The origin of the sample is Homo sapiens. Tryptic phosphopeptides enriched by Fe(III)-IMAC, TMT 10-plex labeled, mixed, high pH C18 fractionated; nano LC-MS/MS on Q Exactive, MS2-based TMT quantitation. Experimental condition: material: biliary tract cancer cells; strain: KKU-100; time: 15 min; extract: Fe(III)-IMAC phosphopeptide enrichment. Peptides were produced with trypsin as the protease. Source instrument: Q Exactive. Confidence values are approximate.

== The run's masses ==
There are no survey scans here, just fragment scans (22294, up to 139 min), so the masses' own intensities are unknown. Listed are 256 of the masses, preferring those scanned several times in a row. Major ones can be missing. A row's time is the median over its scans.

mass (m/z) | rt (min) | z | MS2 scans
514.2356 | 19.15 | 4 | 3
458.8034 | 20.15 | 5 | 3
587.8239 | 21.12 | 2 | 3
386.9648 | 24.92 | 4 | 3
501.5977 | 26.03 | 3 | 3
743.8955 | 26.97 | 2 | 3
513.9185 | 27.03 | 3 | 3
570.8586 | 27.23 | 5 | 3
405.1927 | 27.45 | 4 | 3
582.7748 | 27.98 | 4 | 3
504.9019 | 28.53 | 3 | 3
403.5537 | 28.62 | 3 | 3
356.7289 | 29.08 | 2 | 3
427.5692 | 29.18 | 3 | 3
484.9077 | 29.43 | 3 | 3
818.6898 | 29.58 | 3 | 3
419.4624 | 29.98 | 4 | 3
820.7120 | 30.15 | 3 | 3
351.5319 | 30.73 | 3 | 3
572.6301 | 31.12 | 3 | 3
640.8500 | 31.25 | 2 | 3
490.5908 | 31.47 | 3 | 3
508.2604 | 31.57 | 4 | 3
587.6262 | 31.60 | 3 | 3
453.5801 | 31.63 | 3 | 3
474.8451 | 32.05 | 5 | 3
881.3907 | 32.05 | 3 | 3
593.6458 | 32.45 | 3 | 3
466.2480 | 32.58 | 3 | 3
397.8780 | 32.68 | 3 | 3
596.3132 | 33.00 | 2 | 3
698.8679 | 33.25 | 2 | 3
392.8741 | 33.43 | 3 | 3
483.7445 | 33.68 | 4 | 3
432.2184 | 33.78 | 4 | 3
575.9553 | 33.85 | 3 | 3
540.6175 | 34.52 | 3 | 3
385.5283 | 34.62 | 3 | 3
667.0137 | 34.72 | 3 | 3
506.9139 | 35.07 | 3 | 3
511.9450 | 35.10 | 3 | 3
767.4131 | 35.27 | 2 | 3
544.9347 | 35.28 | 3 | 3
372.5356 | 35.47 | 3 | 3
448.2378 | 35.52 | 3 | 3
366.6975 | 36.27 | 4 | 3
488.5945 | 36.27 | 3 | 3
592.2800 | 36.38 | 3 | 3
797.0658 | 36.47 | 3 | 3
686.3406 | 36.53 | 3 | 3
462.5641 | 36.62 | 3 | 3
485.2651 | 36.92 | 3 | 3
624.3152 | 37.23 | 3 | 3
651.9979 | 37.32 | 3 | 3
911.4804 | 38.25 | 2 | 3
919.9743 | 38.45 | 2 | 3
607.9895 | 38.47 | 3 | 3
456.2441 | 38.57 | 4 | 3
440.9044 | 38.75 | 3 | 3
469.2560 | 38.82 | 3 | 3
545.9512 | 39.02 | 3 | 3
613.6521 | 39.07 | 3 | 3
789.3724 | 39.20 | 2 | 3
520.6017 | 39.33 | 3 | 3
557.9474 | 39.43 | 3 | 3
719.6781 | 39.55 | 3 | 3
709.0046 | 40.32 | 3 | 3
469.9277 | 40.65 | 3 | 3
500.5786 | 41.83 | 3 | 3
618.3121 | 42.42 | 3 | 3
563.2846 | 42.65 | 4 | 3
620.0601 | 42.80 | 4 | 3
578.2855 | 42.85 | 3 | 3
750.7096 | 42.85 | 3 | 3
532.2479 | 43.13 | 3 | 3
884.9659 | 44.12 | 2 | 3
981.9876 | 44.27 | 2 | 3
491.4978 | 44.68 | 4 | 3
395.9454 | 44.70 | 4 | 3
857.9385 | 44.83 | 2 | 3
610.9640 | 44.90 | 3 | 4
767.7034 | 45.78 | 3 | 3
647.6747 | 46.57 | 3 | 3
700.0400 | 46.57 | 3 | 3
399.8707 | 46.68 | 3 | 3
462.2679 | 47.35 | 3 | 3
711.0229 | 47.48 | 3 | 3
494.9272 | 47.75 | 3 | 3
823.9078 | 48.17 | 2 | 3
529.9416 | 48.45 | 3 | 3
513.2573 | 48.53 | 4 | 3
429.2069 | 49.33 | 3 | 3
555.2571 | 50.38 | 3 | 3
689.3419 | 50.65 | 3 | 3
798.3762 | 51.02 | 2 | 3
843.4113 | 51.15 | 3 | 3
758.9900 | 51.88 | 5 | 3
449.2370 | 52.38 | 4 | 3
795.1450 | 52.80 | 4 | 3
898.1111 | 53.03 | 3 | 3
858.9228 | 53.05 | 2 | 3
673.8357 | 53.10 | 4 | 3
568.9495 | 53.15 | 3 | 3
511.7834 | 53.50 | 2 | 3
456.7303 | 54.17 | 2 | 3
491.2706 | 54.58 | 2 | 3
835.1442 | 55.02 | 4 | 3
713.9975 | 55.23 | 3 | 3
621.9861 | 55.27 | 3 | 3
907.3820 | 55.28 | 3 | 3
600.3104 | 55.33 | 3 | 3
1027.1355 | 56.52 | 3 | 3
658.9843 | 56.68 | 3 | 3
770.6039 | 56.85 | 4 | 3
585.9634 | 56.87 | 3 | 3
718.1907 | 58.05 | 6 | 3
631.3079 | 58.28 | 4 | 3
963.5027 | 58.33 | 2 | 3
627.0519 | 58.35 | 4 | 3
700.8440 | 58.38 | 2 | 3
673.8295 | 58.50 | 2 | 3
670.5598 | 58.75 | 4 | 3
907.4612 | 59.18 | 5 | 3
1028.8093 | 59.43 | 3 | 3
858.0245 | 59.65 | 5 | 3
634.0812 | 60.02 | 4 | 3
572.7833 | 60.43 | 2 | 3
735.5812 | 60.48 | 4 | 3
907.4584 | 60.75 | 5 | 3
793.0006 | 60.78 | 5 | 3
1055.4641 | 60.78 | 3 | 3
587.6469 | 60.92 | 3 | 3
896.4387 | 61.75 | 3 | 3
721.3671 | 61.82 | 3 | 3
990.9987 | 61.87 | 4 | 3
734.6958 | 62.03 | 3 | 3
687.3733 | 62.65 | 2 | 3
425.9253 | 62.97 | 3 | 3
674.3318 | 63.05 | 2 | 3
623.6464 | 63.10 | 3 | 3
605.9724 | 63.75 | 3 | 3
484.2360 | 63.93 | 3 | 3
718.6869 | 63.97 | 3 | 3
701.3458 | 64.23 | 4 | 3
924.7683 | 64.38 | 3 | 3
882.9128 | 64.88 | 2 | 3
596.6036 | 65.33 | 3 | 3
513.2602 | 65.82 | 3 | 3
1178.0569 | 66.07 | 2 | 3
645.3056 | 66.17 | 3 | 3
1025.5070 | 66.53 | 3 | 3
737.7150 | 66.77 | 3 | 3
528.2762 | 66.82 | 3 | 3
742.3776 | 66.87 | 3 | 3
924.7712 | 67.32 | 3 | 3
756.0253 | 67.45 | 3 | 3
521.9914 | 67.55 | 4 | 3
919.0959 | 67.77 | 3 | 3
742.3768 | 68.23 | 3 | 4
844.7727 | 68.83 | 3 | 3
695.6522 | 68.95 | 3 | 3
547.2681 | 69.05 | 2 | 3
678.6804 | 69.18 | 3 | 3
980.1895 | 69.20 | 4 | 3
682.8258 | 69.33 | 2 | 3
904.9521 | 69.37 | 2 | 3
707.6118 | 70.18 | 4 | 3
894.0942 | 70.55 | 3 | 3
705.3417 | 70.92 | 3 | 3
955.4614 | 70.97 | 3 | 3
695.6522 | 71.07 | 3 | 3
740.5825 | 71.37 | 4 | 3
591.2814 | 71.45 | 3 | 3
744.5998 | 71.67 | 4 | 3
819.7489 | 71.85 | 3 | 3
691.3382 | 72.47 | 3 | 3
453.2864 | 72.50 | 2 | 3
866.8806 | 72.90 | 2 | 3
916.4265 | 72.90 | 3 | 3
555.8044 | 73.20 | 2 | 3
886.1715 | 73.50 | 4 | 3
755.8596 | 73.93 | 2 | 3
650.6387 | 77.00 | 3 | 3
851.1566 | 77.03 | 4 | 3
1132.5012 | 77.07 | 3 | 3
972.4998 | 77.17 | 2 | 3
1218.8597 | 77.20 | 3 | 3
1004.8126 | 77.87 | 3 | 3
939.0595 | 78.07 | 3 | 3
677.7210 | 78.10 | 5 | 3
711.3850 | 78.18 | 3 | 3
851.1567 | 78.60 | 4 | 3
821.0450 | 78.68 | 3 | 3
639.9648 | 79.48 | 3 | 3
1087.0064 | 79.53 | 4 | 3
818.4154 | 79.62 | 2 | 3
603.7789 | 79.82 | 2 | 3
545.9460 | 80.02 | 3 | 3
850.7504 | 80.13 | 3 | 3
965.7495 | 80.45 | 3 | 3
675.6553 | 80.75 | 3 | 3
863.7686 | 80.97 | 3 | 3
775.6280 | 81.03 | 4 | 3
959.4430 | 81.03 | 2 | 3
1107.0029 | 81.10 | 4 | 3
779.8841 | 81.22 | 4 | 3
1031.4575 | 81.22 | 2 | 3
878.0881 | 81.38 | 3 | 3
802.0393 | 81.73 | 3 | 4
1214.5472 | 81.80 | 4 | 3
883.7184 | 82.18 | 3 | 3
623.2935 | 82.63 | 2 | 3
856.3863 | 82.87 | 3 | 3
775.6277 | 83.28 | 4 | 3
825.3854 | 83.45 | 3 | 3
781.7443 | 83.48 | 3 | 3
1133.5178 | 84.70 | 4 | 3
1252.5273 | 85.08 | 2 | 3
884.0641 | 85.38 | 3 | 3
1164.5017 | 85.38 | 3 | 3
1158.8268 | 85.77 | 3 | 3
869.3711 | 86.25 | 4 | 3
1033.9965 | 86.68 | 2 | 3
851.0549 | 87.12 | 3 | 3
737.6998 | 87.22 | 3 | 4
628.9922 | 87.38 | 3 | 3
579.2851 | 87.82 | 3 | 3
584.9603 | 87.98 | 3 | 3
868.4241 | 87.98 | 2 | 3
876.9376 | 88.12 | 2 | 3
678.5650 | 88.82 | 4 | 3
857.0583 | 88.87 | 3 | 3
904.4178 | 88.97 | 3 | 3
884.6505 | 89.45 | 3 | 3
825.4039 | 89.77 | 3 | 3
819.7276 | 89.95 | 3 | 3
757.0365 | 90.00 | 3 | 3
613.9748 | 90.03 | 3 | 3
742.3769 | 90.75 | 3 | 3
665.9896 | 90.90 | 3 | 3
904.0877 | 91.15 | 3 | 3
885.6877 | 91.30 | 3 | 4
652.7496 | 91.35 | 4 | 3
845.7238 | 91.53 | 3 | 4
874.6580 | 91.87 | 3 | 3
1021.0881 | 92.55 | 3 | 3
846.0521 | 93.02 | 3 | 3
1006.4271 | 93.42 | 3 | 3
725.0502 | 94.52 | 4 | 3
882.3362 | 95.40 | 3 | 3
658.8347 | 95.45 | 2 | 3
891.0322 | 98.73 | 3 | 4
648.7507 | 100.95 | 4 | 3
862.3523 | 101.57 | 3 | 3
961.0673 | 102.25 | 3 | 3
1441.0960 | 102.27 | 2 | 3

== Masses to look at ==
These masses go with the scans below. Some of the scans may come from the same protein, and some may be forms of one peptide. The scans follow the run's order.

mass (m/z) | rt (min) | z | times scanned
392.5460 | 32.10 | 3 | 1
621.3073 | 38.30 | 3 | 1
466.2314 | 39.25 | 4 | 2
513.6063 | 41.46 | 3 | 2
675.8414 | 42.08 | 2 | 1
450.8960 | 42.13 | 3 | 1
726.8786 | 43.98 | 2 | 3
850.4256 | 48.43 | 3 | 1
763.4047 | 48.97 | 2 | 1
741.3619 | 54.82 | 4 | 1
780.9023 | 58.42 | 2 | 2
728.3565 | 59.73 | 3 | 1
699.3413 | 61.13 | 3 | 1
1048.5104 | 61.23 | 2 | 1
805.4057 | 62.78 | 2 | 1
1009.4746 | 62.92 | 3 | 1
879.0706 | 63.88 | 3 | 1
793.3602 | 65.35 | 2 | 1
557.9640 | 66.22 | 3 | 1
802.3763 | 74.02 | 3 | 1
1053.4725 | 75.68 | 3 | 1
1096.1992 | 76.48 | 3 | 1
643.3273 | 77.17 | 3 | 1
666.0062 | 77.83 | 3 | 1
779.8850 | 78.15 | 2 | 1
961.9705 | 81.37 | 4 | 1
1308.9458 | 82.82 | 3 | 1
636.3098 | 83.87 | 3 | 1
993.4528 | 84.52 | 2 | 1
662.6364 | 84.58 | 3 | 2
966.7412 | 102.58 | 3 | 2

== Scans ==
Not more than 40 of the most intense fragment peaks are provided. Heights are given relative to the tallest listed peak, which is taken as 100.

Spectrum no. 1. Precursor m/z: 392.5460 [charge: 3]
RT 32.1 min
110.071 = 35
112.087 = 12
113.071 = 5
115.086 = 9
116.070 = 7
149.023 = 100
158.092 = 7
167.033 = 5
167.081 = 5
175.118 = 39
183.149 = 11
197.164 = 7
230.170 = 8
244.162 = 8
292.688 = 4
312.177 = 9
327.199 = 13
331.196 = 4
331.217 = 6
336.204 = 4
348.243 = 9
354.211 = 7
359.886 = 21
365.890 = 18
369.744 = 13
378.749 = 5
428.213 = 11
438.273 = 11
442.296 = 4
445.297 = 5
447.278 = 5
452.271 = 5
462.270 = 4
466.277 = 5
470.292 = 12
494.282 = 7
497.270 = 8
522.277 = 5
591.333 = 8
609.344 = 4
Possible sequences:
#1 (+229.16)-TRPS(+79.97)LHR (confidence 99%)
Marked peaks: 110.071: Imm-H; 112.087: Imm-R-NH3; 158.092: y1-NH3; 175.118: y1; 230.170: tag ion; 244.162: b2²⁺; 292.688: b3²⁺; 312.177: y2; 327.199: b4-H3PO4²⁺; 331.217: b1; 359.886: parent-H3PO4³⁺; 452.271: b6-H3PO4²⁺; 470.292: b2-NH3; 494.282: y4-H3PO4; 591.333: y5-H3PO4

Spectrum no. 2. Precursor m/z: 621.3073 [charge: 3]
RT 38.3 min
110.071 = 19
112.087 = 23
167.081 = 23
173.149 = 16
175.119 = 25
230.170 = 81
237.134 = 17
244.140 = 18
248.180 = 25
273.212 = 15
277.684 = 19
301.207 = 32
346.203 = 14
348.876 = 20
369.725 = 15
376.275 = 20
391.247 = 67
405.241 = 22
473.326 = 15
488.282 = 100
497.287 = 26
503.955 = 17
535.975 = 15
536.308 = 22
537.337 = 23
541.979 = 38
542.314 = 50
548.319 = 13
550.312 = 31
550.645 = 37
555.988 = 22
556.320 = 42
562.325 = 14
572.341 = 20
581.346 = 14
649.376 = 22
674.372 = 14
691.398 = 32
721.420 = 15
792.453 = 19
Possible sequences:
#1 (+229.16)-APRPSAPS(+79.97)PPPRS(+79.97)R (confidence 99%)
Marked peaks: 112.087: Imm-R-NH3; 175.119: y1; 230.170: tag ion; 244.140: y2-H3PO4; 273.212: a1; 277.684: b3²⁺; 301.207: b1; 346.203: y6-H3PO4²⁺; 369.725: b5²⁺; 405.241: b6²⁺; 488.282: b8-H3PO4²⁺; 537.337: b3-NH3; 691.398: y6-H3PO4; 721.420: b5-NH3; 792.453: b6-NH3

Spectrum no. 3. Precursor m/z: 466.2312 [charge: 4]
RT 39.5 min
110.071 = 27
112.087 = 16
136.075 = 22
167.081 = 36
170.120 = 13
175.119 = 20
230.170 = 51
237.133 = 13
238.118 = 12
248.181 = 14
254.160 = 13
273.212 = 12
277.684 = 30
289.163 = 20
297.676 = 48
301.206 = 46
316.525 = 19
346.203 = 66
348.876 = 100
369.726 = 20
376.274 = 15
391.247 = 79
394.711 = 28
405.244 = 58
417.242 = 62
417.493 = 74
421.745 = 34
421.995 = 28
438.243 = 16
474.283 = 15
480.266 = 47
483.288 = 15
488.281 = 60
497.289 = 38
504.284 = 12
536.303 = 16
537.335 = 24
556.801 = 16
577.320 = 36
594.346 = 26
Same neutral mass as scan 2, in a different charge state. Recurring here: scan 2's b1, b3²⁺, b5²⁺, b6²⁺ and y1.
Possible sequences:
#1 (+229.16)-APRPSAPS(+79.97)PPPRS(+79.97)R (confidence 95%)
Marked peaks: 112.087: Imm-R-NH3; 175.119: y1; 230.170: tag ion; 273.212: a1; 277.684: b3²⁺; 297.676: y5-H3PO4²⁺; 301.206: b1; 346.203: y6-H3PO4²⁺; 369.726: b5²⁺; 405.244: b6²⁺; 438.243: internal-PRPS; 488.281: b8-H3PO4²⁺; 497.289: y4-H3PO4; 537.335: b3-NH3; 594.346: y5-H3PO4

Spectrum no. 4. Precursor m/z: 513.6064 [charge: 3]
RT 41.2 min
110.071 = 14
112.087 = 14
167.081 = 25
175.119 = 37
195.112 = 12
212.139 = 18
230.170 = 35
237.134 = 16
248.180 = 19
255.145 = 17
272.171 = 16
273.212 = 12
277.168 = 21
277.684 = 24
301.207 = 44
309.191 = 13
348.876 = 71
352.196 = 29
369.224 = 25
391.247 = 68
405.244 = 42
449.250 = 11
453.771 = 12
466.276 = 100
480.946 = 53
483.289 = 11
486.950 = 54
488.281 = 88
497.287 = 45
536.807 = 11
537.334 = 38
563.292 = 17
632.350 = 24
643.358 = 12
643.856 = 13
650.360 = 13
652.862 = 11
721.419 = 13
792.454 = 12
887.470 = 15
Against scan 3, this peptide measures about 323.10 Da lighter. Recurring here: scan 3's b1, b3²⁺, b6²⁺ and y1.
Possible sequences:
#1 (+229.16)-APRPSAPS(+79.97)PPPR (confidence 99%)
Marked peaks: 112.087: Imm-R-NH3; 175.119: y1; 195.112: internal-PP; 230.170: tag ion; 255.145: y2-NH3; 272.171: y2; 273.212: a1; 277.684: b3²⁺; 301.207: b1; 352.196: y3-NH3; 369.224: y3; 405.244: b6²⁺; 449.250: y4-NH3; 453.771: b7²⁺; 466.276: y4; 480.946: parent-H3PO4³⁺; 488.281: b8-H3PO4²⁺; 536.807: b9-H3PO4²⁺; 537.334: b3-NH3; 632.350: y6-H3PO4; 721.419: b5-NH3; 792.454: b6-NH3; 887.470: y9-H3PO4

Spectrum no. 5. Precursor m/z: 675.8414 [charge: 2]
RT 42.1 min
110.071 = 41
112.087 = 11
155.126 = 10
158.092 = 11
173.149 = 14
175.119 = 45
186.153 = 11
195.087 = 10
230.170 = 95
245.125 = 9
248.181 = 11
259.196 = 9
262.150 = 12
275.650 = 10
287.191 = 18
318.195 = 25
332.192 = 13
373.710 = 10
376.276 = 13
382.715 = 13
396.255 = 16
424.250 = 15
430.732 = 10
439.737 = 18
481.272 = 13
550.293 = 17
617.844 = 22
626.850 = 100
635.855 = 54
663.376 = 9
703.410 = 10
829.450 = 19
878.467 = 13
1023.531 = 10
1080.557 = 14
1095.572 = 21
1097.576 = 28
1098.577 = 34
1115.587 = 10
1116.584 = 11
Possible sequences:
#1 (+229.16)-GHGS(+79.97)LTNISR (confidence 99%)
Marked peaks: 110.071: Imm-H; 112.087: Imm-R-NH3; 158.092: y1-NH3; 175.119: y1; 195.087: internal-HG; 230.170: tag ion; 245.125: y2-NH3; 259.196: a1; 262.150: y2; 287.191: b1; 332.192: b5-H3PO4²⁺; 382.715: b6-H3PO4²⁺; 396.255: a2; 424.250: b2; 439.737: b7-H3PO4²⁺; 481.272: b3; 550.293: b4-H3PO4; 626.850: parent-H3PO4²⁺; 663.376: b5-H3PO4; 703.410: y6; 829.450: y8-H3PO4; 878.467: b7-H3PO4

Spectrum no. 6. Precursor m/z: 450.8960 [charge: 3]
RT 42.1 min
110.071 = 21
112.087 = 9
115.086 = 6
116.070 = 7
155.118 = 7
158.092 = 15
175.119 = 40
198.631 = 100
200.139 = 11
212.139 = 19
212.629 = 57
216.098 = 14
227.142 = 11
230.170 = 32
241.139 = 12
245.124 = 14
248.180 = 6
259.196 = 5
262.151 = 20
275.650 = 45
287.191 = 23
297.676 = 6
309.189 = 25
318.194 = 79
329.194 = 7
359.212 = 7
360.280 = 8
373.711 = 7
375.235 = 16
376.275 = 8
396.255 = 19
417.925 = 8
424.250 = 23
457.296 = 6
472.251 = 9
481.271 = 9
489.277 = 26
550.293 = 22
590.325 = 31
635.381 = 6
Same neutral mass as scan 5, at another charge and at about the same time. The peaks in common include scan 5's b1, b2, b3, y1 and y2.
Possible sequences:
#1 (+229.16)-GHGS(+79.97)LTNISR (confidence 99%)
Marked peaks: 110.071: Imm-H; 112.087: Imm-R-NH3; 158.092: y1-NH3; 175.119: y1; 212.629: b2²⁺; 216.098: internal-TN; 230.170: tag ion; 241.139: b3²⁺; 245.124: y2-NH3; 259.196: a1; 262.151: y2; 275.650: b4-H3PO4²⁺; 287.191: b1; 375.235: y3; 396.255: a2; 424.250: b2; 472.251: y4-NH3; 481.271: b3; 489.277: y4; 550.293: b4-H3PO4; 590.325: y5

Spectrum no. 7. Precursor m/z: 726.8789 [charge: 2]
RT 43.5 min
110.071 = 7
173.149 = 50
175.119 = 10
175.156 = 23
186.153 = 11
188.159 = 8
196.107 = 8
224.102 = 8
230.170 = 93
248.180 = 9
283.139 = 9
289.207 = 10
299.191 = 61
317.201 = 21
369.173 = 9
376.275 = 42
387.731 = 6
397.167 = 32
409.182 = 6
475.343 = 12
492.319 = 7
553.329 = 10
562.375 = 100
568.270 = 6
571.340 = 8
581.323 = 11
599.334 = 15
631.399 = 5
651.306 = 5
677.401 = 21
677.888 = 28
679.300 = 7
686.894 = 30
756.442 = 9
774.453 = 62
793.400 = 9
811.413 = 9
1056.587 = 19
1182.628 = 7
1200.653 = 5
Possible sequences:
#1 (+229.16)-S(+79.97)VT(+79.97)LTSVK(+229.16) (confidence 55%)
#2 (+229.16)-S(+79.97)VTLT(+79.97)SVK(+229.16) (confidence 35%)
Too few site-determining ions to place the modification firmly.
Marked peaks under the best match: 230.170: tag ion; 369.173: a1; 376.275: y1; 397.167: b1; 475.343: y2; 562.375: y3; 677.888: parent-H3PO4²⁺; 793.400: b5-H3PO4; 1056.587: y7

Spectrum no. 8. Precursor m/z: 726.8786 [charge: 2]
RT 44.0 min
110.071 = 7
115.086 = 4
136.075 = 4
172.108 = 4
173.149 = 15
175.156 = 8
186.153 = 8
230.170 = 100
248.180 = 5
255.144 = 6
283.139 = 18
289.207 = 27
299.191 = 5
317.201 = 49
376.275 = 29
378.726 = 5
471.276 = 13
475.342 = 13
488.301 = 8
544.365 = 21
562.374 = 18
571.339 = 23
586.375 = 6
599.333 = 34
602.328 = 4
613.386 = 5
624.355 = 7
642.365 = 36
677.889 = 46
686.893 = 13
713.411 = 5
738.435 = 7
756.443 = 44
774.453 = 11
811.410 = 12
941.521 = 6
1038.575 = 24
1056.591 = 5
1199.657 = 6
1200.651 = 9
Possible sequences:
#1 (+229.16)-SVTLT(+79.97)S(+79.97)VK(+229.16) (confidence 40%)
#2 (+229.16)-SVT(+79.97)LTS(+79.97)VK(+229.16) (confidence 25%)
#3 (+229.16)-SVT(+79.97)LT(+79.97)SVK(+229.16) (confidence 25%)
Too few site-determining ions to place the modification firmly.
Marked peaks under the best match: 230.170: tag ion; 289.207: a1; 317.201: b1; 376.275: y1; 475.342: y2; 544.365: y3-H3PO4; 677.889: parent-H3PO4²⁺; 811.410: b5; 1038.575: y7-H3PO4

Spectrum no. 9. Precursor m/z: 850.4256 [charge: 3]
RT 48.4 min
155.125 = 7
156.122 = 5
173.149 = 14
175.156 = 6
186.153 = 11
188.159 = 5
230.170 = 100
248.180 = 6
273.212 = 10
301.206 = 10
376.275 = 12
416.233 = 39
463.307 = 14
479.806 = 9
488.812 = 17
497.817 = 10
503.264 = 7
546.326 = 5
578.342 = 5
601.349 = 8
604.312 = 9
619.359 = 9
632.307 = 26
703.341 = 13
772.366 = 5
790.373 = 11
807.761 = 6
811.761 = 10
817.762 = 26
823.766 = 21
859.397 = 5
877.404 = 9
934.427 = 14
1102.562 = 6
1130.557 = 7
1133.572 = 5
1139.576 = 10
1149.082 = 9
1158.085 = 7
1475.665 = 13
Possible sequences:
#1 (+229.16)-ADSEASSGPVTEDK(+229.16)SS(+79.97)SK(+229.16) (confidence 55%)
#2 (+229.16)-ADSEASSGPVTEDK(+229.16)S(+79.97)SSK(+229.16) (confidence 40%)
Too few site-determining ions to place the modification firmly.
Marked peaks under the best match: 230.170: tag ion; 273.212: a1; 301.206: b1; 376.275: y1; 416.233: b2; 463.307: y2; 488.812: y5-H3PO4²⁺; 503.264: b3; 546.326: y6-H3PO4²⁺; 604.312: a4; 619.359: y4-H3PO4; 632.307: b4; 703.341: b5; 772.366: b6-H2O; 790.373: b6; 817.762: parent-H3PO4³⁺; 859.397: b7-H2O; 877.404: b7; 934.427: b8; 1130.557: b10; 1475.665: b13

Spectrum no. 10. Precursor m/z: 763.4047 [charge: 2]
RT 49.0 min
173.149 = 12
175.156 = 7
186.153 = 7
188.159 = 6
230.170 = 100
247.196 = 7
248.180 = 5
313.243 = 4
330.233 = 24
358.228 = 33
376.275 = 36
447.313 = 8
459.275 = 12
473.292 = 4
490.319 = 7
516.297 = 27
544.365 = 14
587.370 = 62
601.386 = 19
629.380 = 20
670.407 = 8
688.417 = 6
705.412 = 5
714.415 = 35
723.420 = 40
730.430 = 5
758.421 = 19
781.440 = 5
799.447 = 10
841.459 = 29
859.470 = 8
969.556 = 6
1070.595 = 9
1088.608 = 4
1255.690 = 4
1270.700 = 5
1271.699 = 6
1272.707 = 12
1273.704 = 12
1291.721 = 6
Possible sequences:
#1 (+229.16)-QTGIET(+79.97)PNK(+229.16) (confidence 99%)
Marked peaks: 230.170: tag ion; 330.233: a1; 358.228: b1; 376.275: y1; 459.275: b2; 473.292: y2-NH3; 490.319: y2; 516.297: b3; 587.370: y3; 601.386: a4; 629.380: b4; 670.407: y4-H3PO4; 714.415: parent-H3PO4²⁺; 730.430: a5; 758.421: b5; 799.447: y5-H3PO4; 841.459: b6-H3PO4; 969.556: y7-H3PO4; 1070.595: y8-H3PO4

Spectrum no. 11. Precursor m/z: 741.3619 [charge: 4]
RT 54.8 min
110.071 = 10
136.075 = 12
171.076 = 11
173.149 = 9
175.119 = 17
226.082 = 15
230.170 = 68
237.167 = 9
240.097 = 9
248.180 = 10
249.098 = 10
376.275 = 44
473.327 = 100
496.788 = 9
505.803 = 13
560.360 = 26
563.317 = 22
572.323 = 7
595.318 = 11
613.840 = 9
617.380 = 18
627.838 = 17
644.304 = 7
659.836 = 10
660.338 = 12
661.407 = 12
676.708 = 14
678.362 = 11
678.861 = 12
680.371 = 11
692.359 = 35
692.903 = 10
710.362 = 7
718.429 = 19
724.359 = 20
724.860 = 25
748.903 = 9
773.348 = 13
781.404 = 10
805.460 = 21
Possible sequences:
#1 (+229.16)-M(+15.99)K(+229.16)S(+79.97)VGDDEELQQNESGTSPK(+229.16) (confidence 90%)
Marked peaks: 230.170: tag ion; 237.167: y2²⁺; 376.275: y1; 473.327: y2; 560.360: y3; 595.318: b7-H3PO4²⁺; 644.304: b7²⁺; 659.836: b8-H3PO4²⁺; 660.338: b8-H3PO4²⁺+i; 661.407: y4; 718.429: y5; 724.359: b9-H3PO4²⁺; 724.860: b9-H3PO4²⁺+i; 773.348: b9²⁺; 805.460: y6

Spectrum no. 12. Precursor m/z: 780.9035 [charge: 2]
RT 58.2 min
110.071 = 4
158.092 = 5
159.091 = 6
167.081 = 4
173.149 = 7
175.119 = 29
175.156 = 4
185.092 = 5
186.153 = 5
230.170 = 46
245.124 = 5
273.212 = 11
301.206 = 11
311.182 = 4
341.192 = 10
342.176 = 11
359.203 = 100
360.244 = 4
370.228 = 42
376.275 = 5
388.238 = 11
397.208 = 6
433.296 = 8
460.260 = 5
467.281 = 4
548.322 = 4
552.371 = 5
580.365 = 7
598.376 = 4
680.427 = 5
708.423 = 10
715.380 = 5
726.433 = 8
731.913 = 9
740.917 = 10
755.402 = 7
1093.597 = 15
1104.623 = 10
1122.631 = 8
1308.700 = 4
Possible sequences:
#1 (+229.16)-AS(+79.97)PIQPALDPSR (confidence 99%)
Marked peaks: 158.092: y1-NH3; 167.081: internal-PS-H2O; 175.119: y1; 185.092: internal-PS; 230.170: tag ion; 245.124: y2-NH3; 273.212: a1; 301.206: b1; 341.192: y3-H2O; 342.176: y3-NH3; 359.203: y3; 370.228: b2-H3PO4; 397.208: internal-PALD; 467.281: b3-H3PO4; 580.365: b4-H3PO4; 708.423: b5-H3PO4; 731.913: parent-H3PO4²⁺; 755.402: y7; 1093.597: y10; 1104.623: b9-H3PO4

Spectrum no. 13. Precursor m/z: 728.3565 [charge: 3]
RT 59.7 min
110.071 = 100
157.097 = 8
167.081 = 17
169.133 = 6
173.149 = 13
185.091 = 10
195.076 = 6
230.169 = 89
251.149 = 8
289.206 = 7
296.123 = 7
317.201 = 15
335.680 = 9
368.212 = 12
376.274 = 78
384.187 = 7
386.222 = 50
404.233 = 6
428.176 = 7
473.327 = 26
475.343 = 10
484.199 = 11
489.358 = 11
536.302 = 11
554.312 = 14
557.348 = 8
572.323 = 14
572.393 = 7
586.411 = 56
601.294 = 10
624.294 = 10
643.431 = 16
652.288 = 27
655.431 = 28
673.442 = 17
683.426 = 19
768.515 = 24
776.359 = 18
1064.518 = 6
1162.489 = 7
Possible sequences:
#1 (+229.16)-SS(+79.97)PAPSENTHIS(+79.97)PLK(+229.16) (confidence 75%)
#2 (+229.16)-SS(+79.97)PAPSENT(+79.97)HISPLK(+229.16) (confidence 10%)
#3 (+229.16)-SS(+79.97)PAPS(+79.97)ENTHISPLK(+229.16) (confidence 10%)
Too few site-determining ions to place the modification firmly.
Marked peaks under the best match: 110.071: Imm-H; 157.097: internal-PS-CO; 167.081: internal-PS-H2O; 185.091: internal-PS; 230.169: tag ion; 251.149: internal-HI; 289.206: a1; 317.201: b1; 376.274: y1; 386.222: b2-H3PO4; 428.176: internal-PSEN; 484.199: b2; 489.358: y2; 554.312: b4-H3PO4; 586.411: y3; 624.294: a4; 652.288: b4; 655.431: y4-H3PO4; 768.515: y5-H3PO4; 1162.489: b9-H2O

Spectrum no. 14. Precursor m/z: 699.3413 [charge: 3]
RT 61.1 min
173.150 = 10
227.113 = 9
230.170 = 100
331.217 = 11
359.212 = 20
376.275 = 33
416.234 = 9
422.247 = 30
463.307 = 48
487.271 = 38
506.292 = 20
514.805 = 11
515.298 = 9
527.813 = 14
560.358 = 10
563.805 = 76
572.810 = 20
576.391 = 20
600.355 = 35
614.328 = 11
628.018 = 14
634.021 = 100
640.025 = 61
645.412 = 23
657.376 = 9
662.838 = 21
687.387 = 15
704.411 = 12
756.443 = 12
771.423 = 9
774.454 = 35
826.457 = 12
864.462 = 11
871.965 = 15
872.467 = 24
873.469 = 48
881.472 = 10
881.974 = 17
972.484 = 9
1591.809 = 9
Possible sequences:
#1 (+229.16)-EGALSRVS(+79.97)DES(+79.97)LSK(+229.16) (confidence 99%)
Marked peaks: 230.170: tag ion; 331.217: a1; 359.212: b1; 376.275: y1; 416.234: b2; 422.247: b6²⁺; 463.307: y2; 487.271: b3; 506.292: b8-H3PO4²⁺; 563.805: b9-H3PO4²⁺; 576.391: y3; 600.355: b4; 645.412: y4-H3PO4; 687.387: b5; 774.454: y5-H3PO4; 826.457: b6-NH3

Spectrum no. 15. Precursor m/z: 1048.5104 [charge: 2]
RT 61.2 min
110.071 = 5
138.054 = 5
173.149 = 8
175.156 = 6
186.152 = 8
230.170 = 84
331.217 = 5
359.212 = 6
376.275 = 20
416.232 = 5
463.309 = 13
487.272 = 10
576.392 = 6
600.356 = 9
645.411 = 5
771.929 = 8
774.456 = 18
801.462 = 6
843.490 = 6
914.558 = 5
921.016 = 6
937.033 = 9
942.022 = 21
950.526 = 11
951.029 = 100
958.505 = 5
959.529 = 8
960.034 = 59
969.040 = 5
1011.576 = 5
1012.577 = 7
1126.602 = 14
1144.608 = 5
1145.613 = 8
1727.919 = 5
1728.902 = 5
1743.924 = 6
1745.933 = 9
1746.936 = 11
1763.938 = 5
The same neutral mass as scan 14, in a different charge state and at about the same time. The peaks in common include that scan's b1, b2, b3, b4, y1, y2 and y3.
Possible sequences:
#1 (+229.16)-EGALSRVS(+79.97)DES(+79.97)LSK(+229.16) (confidence 85%)
#2 (+229.16)-EGALS(+79.97)RVSDES(+79.97)LSK(+229.16) (confidence 10%)
Too few site-determining ions to place the modification firmly.
Marked peaks under the best match: 230.170: tag ion; 331.217: a1; 359.212: b1; 376.275: y1; 416.232: b2; 463.309: y2; 487.272: b3; 576.392: y3; 600.356: b4; 645.411: y4-H3PO4; 774.456: y5-H3PO4; 843.490: b6; 1011.576: b8-H3PO4; 1126.602: b9-H3PO4

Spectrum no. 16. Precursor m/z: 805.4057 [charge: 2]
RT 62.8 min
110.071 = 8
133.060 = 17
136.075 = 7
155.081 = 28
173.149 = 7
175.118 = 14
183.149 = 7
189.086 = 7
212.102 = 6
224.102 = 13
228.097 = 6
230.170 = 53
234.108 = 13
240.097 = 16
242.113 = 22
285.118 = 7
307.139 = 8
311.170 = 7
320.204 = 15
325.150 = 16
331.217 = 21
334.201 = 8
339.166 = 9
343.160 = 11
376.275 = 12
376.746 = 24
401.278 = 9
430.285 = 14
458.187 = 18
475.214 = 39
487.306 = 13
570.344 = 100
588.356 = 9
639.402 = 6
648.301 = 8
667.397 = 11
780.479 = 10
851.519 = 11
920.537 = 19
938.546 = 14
Possible sequences:
#1 (+229.16)-TVGT(+79.97)PIASVPGSTN (confidence 85%)
#2 (+229.16)-TVGTPIAS(+79.97)VPGSTN (confidence 15%)
Too few site-determining ions to place the modification firmly.
Marked peaks under the best match: 133.060: y1; 155.081: internal-PG; 189.086: internal-ST; 224.102: internal-PGS-H2O; 230.170: tag ion; 234.108: y2; 242.113: internal-PGS; 331.217: b1; 343.160: internal-PGST; 430.285: b2; 458.187: y5-NH3; 475.214: y5; 487.306: b3; 570.344: b4-H3PO4; 667.397: b5-H3PO4; 780.479: b6-H3PO4; 851.519: b7-H3PO4; 938.546: b8-H3PO4

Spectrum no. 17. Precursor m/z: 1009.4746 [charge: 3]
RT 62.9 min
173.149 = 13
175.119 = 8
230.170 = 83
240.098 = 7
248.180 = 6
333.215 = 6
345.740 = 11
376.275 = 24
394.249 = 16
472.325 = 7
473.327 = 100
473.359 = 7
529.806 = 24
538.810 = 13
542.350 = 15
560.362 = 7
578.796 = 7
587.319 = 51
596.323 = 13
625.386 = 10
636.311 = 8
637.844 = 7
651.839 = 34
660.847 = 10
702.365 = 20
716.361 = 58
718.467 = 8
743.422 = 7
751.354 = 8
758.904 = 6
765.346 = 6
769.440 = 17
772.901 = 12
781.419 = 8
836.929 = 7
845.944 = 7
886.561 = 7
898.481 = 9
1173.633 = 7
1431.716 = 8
Possible sequences:
#1 (+229.16)-MK(+229.16)S(+79.97)VGDDEELQQNESGTS(+79.97)PK(+229.16) (confidence 50%)
#2 (+229.16)-MK(+229.16)S(+79.97)VGDDEELQQNES(+79.97)GTSPK(+229.16) (confidence 30%)
#3 (+229.16)-MK(+229.16)S(+79.97)VGDDEELQQNESGT(+79.97)SPK(+229.16) (confidence 15%)
Too few site-determining ions to place the modification firmly.
Marked peaks under the best match: 230.170: tag ion; 333.215: a1; 376.275: y1; 394.249: b3-H3PO4²⁺; 473.327: y2; 529.806: b6-H3PO4²⁺; 542.350: y3-H3PO4; 578.796: b6²⁺; 587.319: b7-H3PO4²⁺; 636.311: b7²⁺; 651.839: b8-H3PO4²⁺; 716.361: b9-H3PO4²⁺; 718.467: b2; 765.346: b9²⁺; 772.901: b10-H3PO4²⁺; 836.929: b11-H3PO4²⁺; 886.561: b4-H3PO4; 1173.633: b7-H3PO4; 1431.716: b9-H3PO4

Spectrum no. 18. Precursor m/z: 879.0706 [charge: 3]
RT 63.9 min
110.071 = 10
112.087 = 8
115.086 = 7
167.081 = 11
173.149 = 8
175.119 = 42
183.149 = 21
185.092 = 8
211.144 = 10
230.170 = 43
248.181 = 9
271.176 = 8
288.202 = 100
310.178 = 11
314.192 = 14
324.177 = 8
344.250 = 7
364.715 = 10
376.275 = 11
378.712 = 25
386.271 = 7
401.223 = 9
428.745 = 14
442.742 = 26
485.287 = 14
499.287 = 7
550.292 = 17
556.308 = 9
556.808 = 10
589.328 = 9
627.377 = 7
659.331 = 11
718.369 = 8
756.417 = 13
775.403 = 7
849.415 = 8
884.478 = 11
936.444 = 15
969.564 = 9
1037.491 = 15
Possible sequences:
#1 (+229.16)-RTAS(+79.97)EQINC(+57.02)TQTSMEVSDLR (confidence 80%)
#2 (+229.16)-RT(+79.97)ASEQINC(+57.02)TQTSMEVSDLR (confidence 15%)
Too few site-determining ions to place the modification firmly.
Marked peaks under the best match: 112.087: Imm-R-NH3; 175.119: y1; 230.170: tag ion; 271.176: y2-NH3; 288.202: y2; 314.192: b4-H3PO4²⁺; 378.712: b5-H3PO4²⁺; 386.271: b1; 442.742: b6-H3PO4²⁺; 499.287: b7-H3PO4²⁺; 556.308: b8-H3PO4²⁺; 556.808: b8-H3PO4²⁺+i; 589.328: y5; 627.377: b4-H3PO4; 718.369: y6; 756.417: b5-H3PO4; 849.415: y7; 884.478: b6-H3PO4; 936.444: y8; 1037.491: y9

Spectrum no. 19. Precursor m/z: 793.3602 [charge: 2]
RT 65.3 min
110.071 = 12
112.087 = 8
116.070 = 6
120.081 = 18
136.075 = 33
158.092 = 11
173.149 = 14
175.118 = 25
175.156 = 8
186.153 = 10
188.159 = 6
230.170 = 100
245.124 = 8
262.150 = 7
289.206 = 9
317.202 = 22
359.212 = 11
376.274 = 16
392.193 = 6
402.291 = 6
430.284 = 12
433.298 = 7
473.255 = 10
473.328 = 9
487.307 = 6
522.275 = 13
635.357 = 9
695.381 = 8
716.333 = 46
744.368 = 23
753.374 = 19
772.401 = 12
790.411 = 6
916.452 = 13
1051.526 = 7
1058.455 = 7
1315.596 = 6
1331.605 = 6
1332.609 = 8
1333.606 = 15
Possible sequences:
#1 (+229.16)-SLGS(+79.97)TDSGYFSR (confidence 55%)
#2 (+229.16)-SLGST(+79.97)DSGYFSR (confidence 40%)
Too few site-determining ions to place the modification firmly.
Marked peaks under the best match: 112.087: Imm-R-NH3; 120.081: Imm-F; 136.075: Imm-Y; 158.092: y1-NH3; 175.118: y1; 230.170: tag ion; 245.124: y2-NH3; 262.150: y2; 289.206: a1; 317.202: b1; 392.193: y3-NH3; 402.291: a2; 430.284: b2; 487.307: b3; 716.333: y6; 744.368: parent-H3PO4²⁺; 772.401: b6-H3PO4; 916.452: b8-H3PO4; 1058.455: y10-H3PO4

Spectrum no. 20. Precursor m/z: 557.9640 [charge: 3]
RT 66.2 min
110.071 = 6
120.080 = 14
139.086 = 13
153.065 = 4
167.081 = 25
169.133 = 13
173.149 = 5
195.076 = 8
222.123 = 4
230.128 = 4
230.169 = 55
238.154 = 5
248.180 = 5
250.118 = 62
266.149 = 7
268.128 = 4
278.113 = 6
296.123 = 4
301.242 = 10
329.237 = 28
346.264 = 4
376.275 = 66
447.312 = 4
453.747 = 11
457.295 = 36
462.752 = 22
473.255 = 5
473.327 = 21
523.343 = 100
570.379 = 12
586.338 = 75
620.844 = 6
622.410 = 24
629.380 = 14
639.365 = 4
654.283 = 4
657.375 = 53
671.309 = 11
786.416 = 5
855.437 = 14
Possible sequences:
#1 (+229.16)-VQEAES(+79.97)PVFK(+229.16) (confidence 99%)
Marked peaks: 120.080: Imm-F; 230.169: tag ion; 301.242: a1; 329.237: b1; 376.275: y1; 457.295: b2; 523.343: y2; 586.338: b3; 622.410: y3; 629.380: a4; 639.365: b4-H2O; 657.375: b4; 786.416: b5; 855.437: b6-H3PO4

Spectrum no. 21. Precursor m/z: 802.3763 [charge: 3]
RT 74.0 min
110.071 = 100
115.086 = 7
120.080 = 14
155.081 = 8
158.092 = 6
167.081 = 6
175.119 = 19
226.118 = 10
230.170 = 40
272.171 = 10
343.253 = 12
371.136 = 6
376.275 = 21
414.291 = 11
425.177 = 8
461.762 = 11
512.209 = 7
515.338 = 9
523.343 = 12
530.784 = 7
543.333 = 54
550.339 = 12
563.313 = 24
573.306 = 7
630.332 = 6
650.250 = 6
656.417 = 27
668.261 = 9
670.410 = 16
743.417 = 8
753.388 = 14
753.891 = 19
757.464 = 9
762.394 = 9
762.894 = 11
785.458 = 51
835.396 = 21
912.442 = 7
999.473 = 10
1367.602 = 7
Possible sequences:
#1 (+229.16)-LAEIEHS(+79.97)STESSFDSTLSR (confidence 40%)
#2 (+229.16)-LAEIEHSS(+79.97)TESSFDSTLSR (confidence 30%)
#3 (+229.16)-LAEIEHSST(+79.97)ESSFDSTLSR (confidence 25%)
Too few site-determining ions to place the modification firmly.
Marked peaks under the best match: 110.071: Imm-H; 120.080: Imm-F; 158.092: y1-NH3; 175.119: y1; 230.170: tag ion; 343.253: b1; 414.291: b2; 461.762: b6²⁺; 515.338: a3; 543.333: b3; 563.313: y5; 656.417: b4; 757.464: a5; 785.458: b5; 912.442: y8; 999.473: y9

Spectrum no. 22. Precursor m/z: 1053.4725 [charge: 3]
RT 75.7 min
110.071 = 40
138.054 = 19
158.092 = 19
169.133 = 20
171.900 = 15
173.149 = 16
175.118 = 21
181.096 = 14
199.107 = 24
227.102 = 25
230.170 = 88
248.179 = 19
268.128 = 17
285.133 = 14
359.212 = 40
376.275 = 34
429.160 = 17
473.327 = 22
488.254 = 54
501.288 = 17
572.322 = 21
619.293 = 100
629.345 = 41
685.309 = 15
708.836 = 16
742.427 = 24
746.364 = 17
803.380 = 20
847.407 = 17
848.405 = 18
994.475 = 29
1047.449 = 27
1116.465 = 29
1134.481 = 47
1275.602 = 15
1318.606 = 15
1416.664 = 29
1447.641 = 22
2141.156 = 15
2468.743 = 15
Possible sequences:
#1 (+229.16)-EEMPSEDSLAEPVPTSHFTAC(+57.02)GS(+79.97)LTR with an M+1 precursor (confidence 65%)
#2 (+229.16)-EEMPSEDSLAEPVPTSHFTAC(+57.02)GSLT(+79.97)R with an M+1 precursor (confidence 30%)
Too few site-determining ions to place the modification firmly.
Marked peaks under the best match: 110.071: Imm-H; 158.092: y1-NH3; 175.118: y1; 181.096: internal-PT-H2O; 199.107: internal-PT; 227.102: internal-EP; 230.170: tag ion; 285.133: internal-HF; 359.212: b1; 429.160: internal-PSED; 488.254: b2; 619.293: b3; 708.836: y13-H3PO4²⁺; 746.364: y7-H3PO4; 803.380: b5; 847.407: y8-H3PO4; 848.405: y8-H3PO4+i; 994.475: y9-H3PO4; 1047.449: b7; 1116.465: b8-H2O; 1134.481: b8; 1318.606: b10; 1416.664: y13-H3PO4; 1447.641: b11

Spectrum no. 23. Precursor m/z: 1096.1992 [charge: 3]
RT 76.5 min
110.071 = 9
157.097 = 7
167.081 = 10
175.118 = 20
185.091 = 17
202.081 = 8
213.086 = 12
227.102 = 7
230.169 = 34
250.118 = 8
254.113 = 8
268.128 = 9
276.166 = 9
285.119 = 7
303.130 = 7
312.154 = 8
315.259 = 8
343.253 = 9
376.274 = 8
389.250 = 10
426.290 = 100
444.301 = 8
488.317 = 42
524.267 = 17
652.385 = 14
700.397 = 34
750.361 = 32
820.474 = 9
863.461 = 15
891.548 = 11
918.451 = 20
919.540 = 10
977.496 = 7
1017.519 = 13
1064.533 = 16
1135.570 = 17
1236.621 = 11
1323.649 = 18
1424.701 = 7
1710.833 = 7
Possible sequences:
#1 (+229.16)-IT(+79.97)PEPAVSNTEEPSTTSTASNYPDVLTR (confidence 99%)
Marked peaks: 157.097: internal-PS-CO; 167.081: internal-PS-H2O; 175.118: y1; 185.091: internal-PS; 202.081: internal-SN; 213.086: internal-PD; 227.102: internal-PE; 230.169: tag ion; 276.166: y2; 285.119: internal-SNT-H2O; 303.130: internal-SNT; 312.154: internal-PDV; 315.259: a1; 343.253: b1; 389.250: y3; 426.290: b2-H3PO4; 488.317: y4; 524.267: b2; 652.385: b4-H3PO4; 700.397: y6; 750.361: b4; 820.474: b6-H3PO4; 863.461: y7; 918.451: b6; 919.540: b7-H3PO4; 977.496: y8; 1017.519: b7; 1064.533: y9; 1135.570: y10; 1236.621: y11; 1323.649: y12; 1424.701: y13

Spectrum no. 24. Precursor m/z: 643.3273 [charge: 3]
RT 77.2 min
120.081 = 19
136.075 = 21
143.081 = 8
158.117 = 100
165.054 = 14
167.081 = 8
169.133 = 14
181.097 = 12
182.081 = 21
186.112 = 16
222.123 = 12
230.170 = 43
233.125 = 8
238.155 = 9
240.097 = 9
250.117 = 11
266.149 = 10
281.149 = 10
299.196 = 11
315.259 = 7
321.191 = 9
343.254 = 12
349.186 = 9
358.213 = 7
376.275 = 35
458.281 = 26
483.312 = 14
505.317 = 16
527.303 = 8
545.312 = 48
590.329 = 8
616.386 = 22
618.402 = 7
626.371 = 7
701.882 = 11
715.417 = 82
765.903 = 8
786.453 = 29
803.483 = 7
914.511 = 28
Possible sequences:
#1 (+229.16)-IDSVAAQPTATS(+79.97)PVVY (confidence 75%)
#2 (+229.16)-IDSVAAQPTAT(+79.97)SPVVY (confidence 10%)
#3 (+229.16)-IDSVAAQPT(+79.97)ATSPVVY (confidence 10%)
Too few site-determining ions to place the modification firmly.
Marked peaks under the best match: 136.075: Imm-Y; 182.081: y1; 230.170: tag ion; 281.149: y2; 315.259: a1; 343.254: b1; 458.281: b2; 527.303: b3-H2O; 545.312: b3; 626.371: b4-H2O; 715.417: b5; 786.453: b6; 914.511: b7

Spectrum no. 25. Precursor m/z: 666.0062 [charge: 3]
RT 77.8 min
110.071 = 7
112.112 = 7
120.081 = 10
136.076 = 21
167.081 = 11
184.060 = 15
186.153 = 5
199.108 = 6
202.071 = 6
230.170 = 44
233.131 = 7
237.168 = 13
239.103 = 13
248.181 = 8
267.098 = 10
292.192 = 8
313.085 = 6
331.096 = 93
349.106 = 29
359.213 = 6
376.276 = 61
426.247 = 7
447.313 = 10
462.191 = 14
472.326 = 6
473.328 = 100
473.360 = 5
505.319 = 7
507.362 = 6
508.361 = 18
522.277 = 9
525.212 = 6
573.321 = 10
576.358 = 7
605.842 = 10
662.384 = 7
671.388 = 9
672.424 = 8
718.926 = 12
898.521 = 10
Possible sequences:
#1 (+229.16)-EALQLMAT(+79.97)Y(+79.97)LPK(+229.16) (confidence 90%)
Marked peaks: 136.076: Imm-Y; 230.170: tag ion; 237.168: y2²⁺; 359.213: b1; 376.276: y1; 473.328: y2; 671.388: b4

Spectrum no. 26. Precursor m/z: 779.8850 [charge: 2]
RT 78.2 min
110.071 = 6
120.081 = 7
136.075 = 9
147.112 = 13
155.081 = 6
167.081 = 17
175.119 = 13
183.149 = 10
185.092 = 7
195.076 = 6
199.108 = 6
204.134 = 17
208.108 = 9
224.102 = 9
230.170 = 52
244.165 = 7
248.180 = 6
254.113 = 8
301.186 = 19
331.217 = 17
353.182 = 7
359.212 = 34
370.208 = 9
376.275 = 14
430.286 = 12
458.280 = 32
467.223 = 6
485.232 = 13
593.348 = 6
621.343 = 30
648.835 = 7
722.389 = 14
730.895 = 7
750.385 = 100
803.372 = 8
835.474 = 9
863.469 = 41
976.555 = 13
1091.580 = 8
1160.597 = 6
Possible sequences: no reliable match

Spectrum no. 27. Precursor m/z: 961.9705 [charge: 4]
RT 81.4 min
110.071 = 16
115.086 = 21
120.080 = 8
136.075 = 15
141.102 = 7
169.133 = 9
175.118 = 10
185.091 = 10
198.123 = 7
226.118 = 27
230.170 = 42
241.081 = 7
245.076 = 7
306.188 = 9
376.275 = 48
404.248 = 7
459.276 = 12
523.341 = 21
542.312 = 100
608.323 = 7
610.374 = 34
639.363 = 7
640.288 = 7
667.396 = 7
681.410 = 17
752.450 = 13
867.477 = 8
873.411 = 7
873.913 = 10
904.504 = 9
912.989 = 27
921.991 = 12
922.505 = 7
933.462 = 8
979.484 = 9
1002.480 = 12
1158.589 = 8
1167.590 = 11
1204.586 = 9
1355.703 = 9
Possible sequences:
#1 (+229.16)-TQT(+79.97)PPVSPAPQPTEERLPSS(+79.97)PVYEDAASFK(+229.16) (confidence 55%)
#2 (+229.16)-TQT(+79.97)PPVSPAPQPTEERLPS(+79.97)SPVYEDAASFK(+229.16) (confidence 15%)
#3 (+229.16)-TQT(+79.97)PPVS(+79.97)PAPQPTEERLPSSPVYEDAASFK(+229.16) (confidence 10%)
#4 (+229.16)-TQT(+79.97)PPVSPAPQPT(+79.97)EERLPSSPVYEDAASFK(+229.16) (confidence 10%)
Too few site-determining ions to place the modification firmly.
Marked peaks under the best match: 120.080: Imm-F; 136.075: Imm-Y; 185.091: internal-SP; 198.123: internal-PQ-CO; 226.118: internal-PQ; 230.170: tag ion; 245.076: internal-ED; 376.275: y1; 459.276: b2; 523.341: y2; 542.312: b3-H3PO4; 610.374: y3; 639.363: b4-H3PO4; 640.288: b3; 681.410: y4; 752.450: y5; 867.477: y6; 933.462: b6; 979.484: y7-NH3; 1002.480: b7-H2O; 1167.590: y19-H3PO4²⁺; 1355.703: y10

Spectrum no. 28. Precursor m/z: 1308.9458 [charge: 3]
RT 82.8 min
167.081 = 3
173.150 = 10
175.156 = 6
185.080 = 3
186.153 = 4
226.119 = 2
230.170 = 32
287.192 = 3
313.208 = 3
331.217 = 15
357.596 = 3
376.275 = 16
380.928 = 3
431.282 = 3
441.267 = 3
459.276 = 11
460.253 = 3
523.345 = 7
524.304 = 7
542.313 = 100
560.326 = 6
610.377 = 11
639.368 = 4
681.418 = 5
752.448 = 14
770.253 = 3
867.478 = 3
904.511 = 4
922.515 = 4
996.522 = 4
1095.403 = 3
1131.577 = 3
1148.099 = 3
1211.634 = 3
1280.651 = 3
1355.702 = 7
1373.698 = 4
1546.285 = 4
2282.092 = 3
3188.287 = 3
Possible sequences:
#1 (+229.16)-TQTPPVS(+79.97)PAPQPTEERLPS(+79.97)S(+79.97)PVYEDAASFK(+229.16) (confidence 40%)
#2 (+229.16)-TQTPPVS(+79.97)PAPQPT(+79.97)EERLPSS(+79.97)PVYEDAASFK(+229.16) (confidence 25%)
#3 (+229.16)-TQT(+79.97)PPVSPAPQPTEERLPS(+79.97)S(+79.97)PVYEDAASFK(+229.16) (confidence 5%)
#4 (+229.16)-TQT(+79.97)PPVSPAPQPT(+79.97)EERLPSS(+79.97)PVYEDAASFK(+229.16) (confidence 5%)
Too few site-determining ions to place the modification firmly.
Marked peaks under the best match: 226.119: internal-PQ; 230.170: tag ion; 331.217: b1; 376.275: y1; 431.282: a2; 441.267: b2-H2O; 459.276: b2; 523.345: y2; 542.313: b3-H2O; 560.326: b3; 610.377: y3; 639.368: b4-H2O; 681.418: y4; 752.448: y5; 867.478: y6; 922.515: b7-H3PO4; 996.522: y7; 1355.702: y10

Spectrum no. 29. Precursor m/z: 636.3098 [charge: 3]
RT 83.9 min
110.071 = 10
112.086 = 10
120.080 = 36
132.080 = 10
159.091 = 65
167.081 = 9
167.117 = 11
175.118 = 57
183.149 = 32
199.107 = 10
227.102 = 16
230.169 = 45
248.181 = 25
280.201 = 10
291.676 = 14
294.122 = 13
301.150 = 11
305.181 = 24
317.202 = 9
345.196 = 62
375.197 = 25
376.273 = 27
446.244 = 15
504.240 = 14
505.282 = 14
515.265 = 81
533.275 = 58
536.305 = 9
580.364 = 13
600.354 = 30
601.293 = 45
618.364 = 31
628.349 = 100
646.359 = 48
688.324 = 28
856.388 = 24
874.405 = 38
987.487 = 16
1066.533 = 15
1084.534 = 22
Possible sequences:
#1 (+229.16)-N(+0.98)T(+79.97)SLPPLWSPEAER (confidence 90%)
Marked peaks: 112.086: Imm-R-NH3; 159.091: Imm-W; 175.118: y1; 199.107: internal-PE-CO; 227.102: internal-PE; 230.169: tag ion; 301.150: y5²⁺; 317.202: a1; 345.196: b1; 375.197: y3; 504.240: y4; 515.265: b3-H3PO4; 601.293: y5; 628.349: b4-H3PO4; 688.324: y6; 856.388: y7-H2O; 874.405: y7; 987.487: y8; 1066.533: y9-H2O; 1084.534: y9

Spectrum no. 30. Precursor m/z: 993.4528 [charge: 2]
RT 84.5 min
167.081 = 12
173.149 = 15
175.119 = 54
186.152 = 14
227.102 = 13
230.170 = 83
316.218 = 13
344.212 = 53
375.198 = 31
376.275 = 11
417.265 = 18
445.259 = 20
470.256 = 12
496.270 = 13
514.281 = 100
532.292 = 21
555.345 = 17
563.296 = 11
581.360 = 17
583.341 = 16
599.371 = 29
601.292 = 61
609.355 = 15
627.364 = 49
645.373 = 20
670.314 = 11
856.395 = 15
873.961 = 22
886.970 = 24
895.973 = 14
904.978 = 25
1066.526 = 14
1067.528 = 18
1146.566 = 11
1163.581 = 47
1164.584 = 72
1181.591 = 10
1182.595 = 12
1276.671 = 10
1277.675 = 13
Compared with scan 29, this peptide measures about 78.98 Da heavier. Shared peaks include scan 29's y1, y3 and y5.
Possible sequences:
#1 (+229.16)-NTS(+79.97)LPPLWS(+79.97)PEAER (confidence 99%)
Marked peaks: 175.119: y1; 227.102: internal-PE; 230.170: tag ion; 316.218: a1; 344.212: b1; 375.198: y3; 417.265: a2; 445.259: b2; 514.281: b3-H3PO4; 601.292: y5; 627.364: b4-H3PO4; 670.314: y6-H3PO4; 856.395: y7-H3PO4; 1066.526: y9-H3PO4; 1067.528: y9-H3PO4+i; 1163.581: y10-H3PO4; 1276.671: y11-H3PO4; 1277.675: y11-H3PO4+i

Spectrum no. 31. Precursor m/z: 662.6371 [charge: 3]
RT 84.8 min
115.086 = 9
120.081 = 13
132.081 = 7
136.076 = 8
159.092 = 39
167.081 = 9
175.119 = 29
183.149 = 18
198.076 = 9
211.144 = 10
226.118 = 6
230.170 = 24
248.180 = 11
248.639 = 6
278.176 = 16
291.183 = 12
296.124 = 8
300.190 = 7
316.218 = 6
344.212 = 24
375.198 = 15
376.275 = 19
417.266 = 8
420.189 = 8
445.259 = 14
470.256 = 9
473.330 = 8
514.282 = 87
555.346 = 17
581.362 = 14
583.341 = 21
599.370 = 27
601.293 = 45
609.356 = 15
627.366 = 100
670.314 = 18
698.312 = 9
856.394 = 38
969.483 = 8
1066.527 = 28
Same neutral mass as scan 30, at another charge and at about the same time. The peaks in common include scan 30's b1, b2, y1, y3 and y5.
Possible sequences:
#1 (+229.16)-NTS(+79.97)LPPLWS(+79.97)PEAER (confidence 98%)
Marked peaks: 159.092: Imm-W; 175.119: y1; 183.149: internal-LP-CO; 211.144: internal-LP; 230.170: tag ion; 316.218: a1; 344.212: b1; 375.198: y3; 417.266: a2; 445.259: b2; 514.282: b3-H3PO4; 601.293: y5; 627.366: b4-H3PO4; 670.314: y6-H3PO4; 856.394: y7-H3PO4; 969.483: y8-H3PO4; 1066.527: y9-H3PO4

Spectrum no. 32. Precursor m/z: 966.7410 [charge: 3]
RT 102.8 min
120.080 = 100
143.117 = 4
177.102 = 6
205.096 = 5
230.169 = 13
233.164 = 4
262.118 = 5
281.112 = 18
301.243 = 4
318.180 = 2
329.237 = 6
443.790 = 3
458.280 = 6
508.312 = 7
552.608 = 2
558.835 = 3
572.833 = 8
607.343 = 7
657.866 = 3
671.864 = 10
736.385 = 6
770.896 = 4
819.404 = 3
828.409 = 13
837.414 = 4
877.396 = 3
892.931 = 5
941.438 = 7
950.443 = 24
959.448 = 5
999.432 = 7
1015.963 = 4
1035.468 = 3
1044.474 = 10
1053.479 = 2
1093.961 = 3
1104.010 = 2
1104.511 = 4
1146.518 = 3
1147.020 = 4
Possible sequences: unidentified

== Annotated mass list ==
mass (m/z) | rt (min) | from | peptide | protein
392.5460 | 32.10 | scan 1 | (+229.16)-TRPS(+79.97)LHR | NUP153
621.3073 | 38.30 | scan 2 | (+229.16)-APRPSAPS(+79.97)PPPRS(+79.97)R | LYSMD2
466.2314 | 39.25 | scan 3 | (+229.16)-APRPSAPS(+79.97)PPPRS(+79.97)R | LYSMD2
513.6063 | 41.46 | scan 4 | (+229.16)-APRPSAPS(+79.97)PPPR | LYSMD2
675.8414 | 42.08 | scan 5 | (+229.16)-GHGS(+79.97)LTNISR | SRGAP1
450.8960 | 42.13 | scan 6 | (+229.16)-GHGS(+79.97)LTNISR | SRGAP1
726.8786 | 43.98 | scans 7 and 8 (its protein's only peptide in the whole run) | (+229.16)-S(+79.97)VT(+79.97)LTSVK(+229.16) (site uncertain) | SORBS2 (or a close relative) (rests on one peptide)
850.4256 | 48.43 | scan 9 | (+229.16)-ADSEASSGPVTEDK(+229.16)SS(+79.97)SK(+229.16) (site uncertain) | SRGAP1
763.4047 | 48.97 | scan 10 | (+229.16)-QTGIET(+79.97)PNK(+229.16) | NUP153
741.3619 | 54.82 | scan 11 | (+229.16)-M(+15.99)K(+229.16)S(+79.97)VGDDEELQQNESGTSPK(+229.16) | HIVEP1
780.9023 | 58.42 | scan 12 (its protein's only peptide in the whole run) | (+229.16)-AS(+79.97)PIQPALDPSR | S1PR3 (rests on one peptide)
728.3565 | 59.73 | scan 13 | (+229.16)-SS(+79.97)PAPSENTHIS(+79.97)PLK(+229.16) (site uncertain) | HIVEP1
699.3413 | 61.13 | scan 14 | (+229.16)-EGALSRVS(+79.97)DES(+79.97)LSK(+229.16) | SLC20A2
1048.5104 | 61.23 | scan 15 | (+229.16)-EGALSRVS(+79.97)DES(+79.97)LSK(+229.16) (site uncertain) | SLC20A2
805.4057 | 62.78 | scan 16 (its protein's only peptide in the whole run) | (+229.16)-TVGT(+79.97)PIASVPGSTN (site uncertain) | PSMD1 (rests on one peptide)
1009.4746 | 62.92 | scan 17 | (+229.16)-MK(+229.16)S(+79.97)VGDDEELQQNESGTS(+79.97)PK(+229.16) (site uncertain) | HIVEP1
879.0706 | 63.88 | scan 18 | (+229.16)-RTAS(+79.97)EQINC(+57.02)TQTSMEVSDLR (site uncertain) | HIVEP1
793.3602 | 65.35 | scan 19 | (+229.16)-SLGS(+79.97)TDSGYFSR (site uncertain) | HIVEP1
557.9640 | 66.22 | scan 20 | (+229.16)-VQEAES(+79.97)PVFK(+229.16) | SLC20A2
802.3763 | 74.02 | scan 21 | (+229.16)-LAEIEHS(+79.97)STESSFDSTLSR (site uncertain) | HIVEP1
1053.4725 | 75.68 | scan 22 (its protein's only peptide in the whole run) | (+229.16)-EEMPSEDSLAEPVPTSHFTAC(+57.02)GS(+79.97)LTR with an M+1 precursor (site uncertain) | NCKAP5L (rests on one peptide)
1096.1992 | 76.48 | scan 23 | (+229.16)-IT(+79.97)PEPAVSNTEEPSTTSTASNYPDVLTR | NUP153
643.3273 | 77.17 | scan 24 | (+229.16)-IDSVAAQPTATS(+79.97)PVVY (site uncertain) | NUP153
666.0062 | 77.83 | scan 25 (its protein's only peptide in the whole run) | (+229.16)-EALQLMAT(+79.97)Y(+79.97)LPK(+229.16) | PSMD1 (rests on one peptide)
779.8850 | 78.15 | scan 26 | not assigned | -
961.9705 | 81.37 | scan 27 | (+229.16)-TQT(+79.97)PPVSPAPQPTEERLPSS(+79.97)PVYEDAASFK(+229.16) (site uncertain) | CTTN
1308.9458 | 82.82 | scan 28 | (+229.16)-TQTPPVS(+79.97)PAPQPTEERLPS(+79.97)S(+79.97)PVYEDAASFK(+229.16) (only a guess) | CTTN, if the peptide is right
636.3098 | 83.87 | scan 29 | (+229.16)-N(+0.98)T(+79.97)SLPPLWSPEAER | NUP153
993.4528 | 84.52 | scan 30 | (+229.16)-NTS(+79.97)LPPLWS(+79.97)PEAER | NUP153
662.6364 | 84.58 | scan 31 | (+229.16)-NTS(+79.97)LPPLWS(+79.97)PEAER | NUP153
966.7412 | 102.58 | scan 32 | not assigned | -

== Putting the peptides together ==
- Scans 1, 10, 23, 24, 29, 30 and 31: 5 peptides of Nuclear pore complex protein Nup153 (NUP153, P49790). These scans cover residues 101-133, 201-214, 622-637 and 694-702 of its 1475 residues.
- Scans 2, 3 and 4: 2 peptides of LysM and putative peptidoglycan-binding domain-containing protein 2 (LYSMD2, Q8IV50). These scans cover residues 17-30 of its 215 residues.
- Scans 5, 6 and 9: 2 peptides of SLIT-ROBO Rho GTPase-activating protein 1 (SRGAP1, Q7Z6B7). These scans cover residues 814-831 and 914-923 of its 1085 residues.
- Scans 11, 13, 17, 18, 19 and 21: 5 peptides of Zinc finger protein 40 (HIVEP1, P15822). These scans cover residues 667-678, 1034-1053, 1286-1304, 1365-1384 and 1873-1887 of its 2718 residues.
- Scans 14, 15 and 20: 2 peptides of Sodium-dependent phosphate transporter 2 (SLC20A2, Q08357). These scans cover residues 249-272 of its 652 residues.
- Scans 16 and 25: 2 peptides of 26S proteasome non-ATPase regulatory subunit 1 (PSMD1, Q99460). These scans cover residues 270-283 and 418-429 of its 953 residues.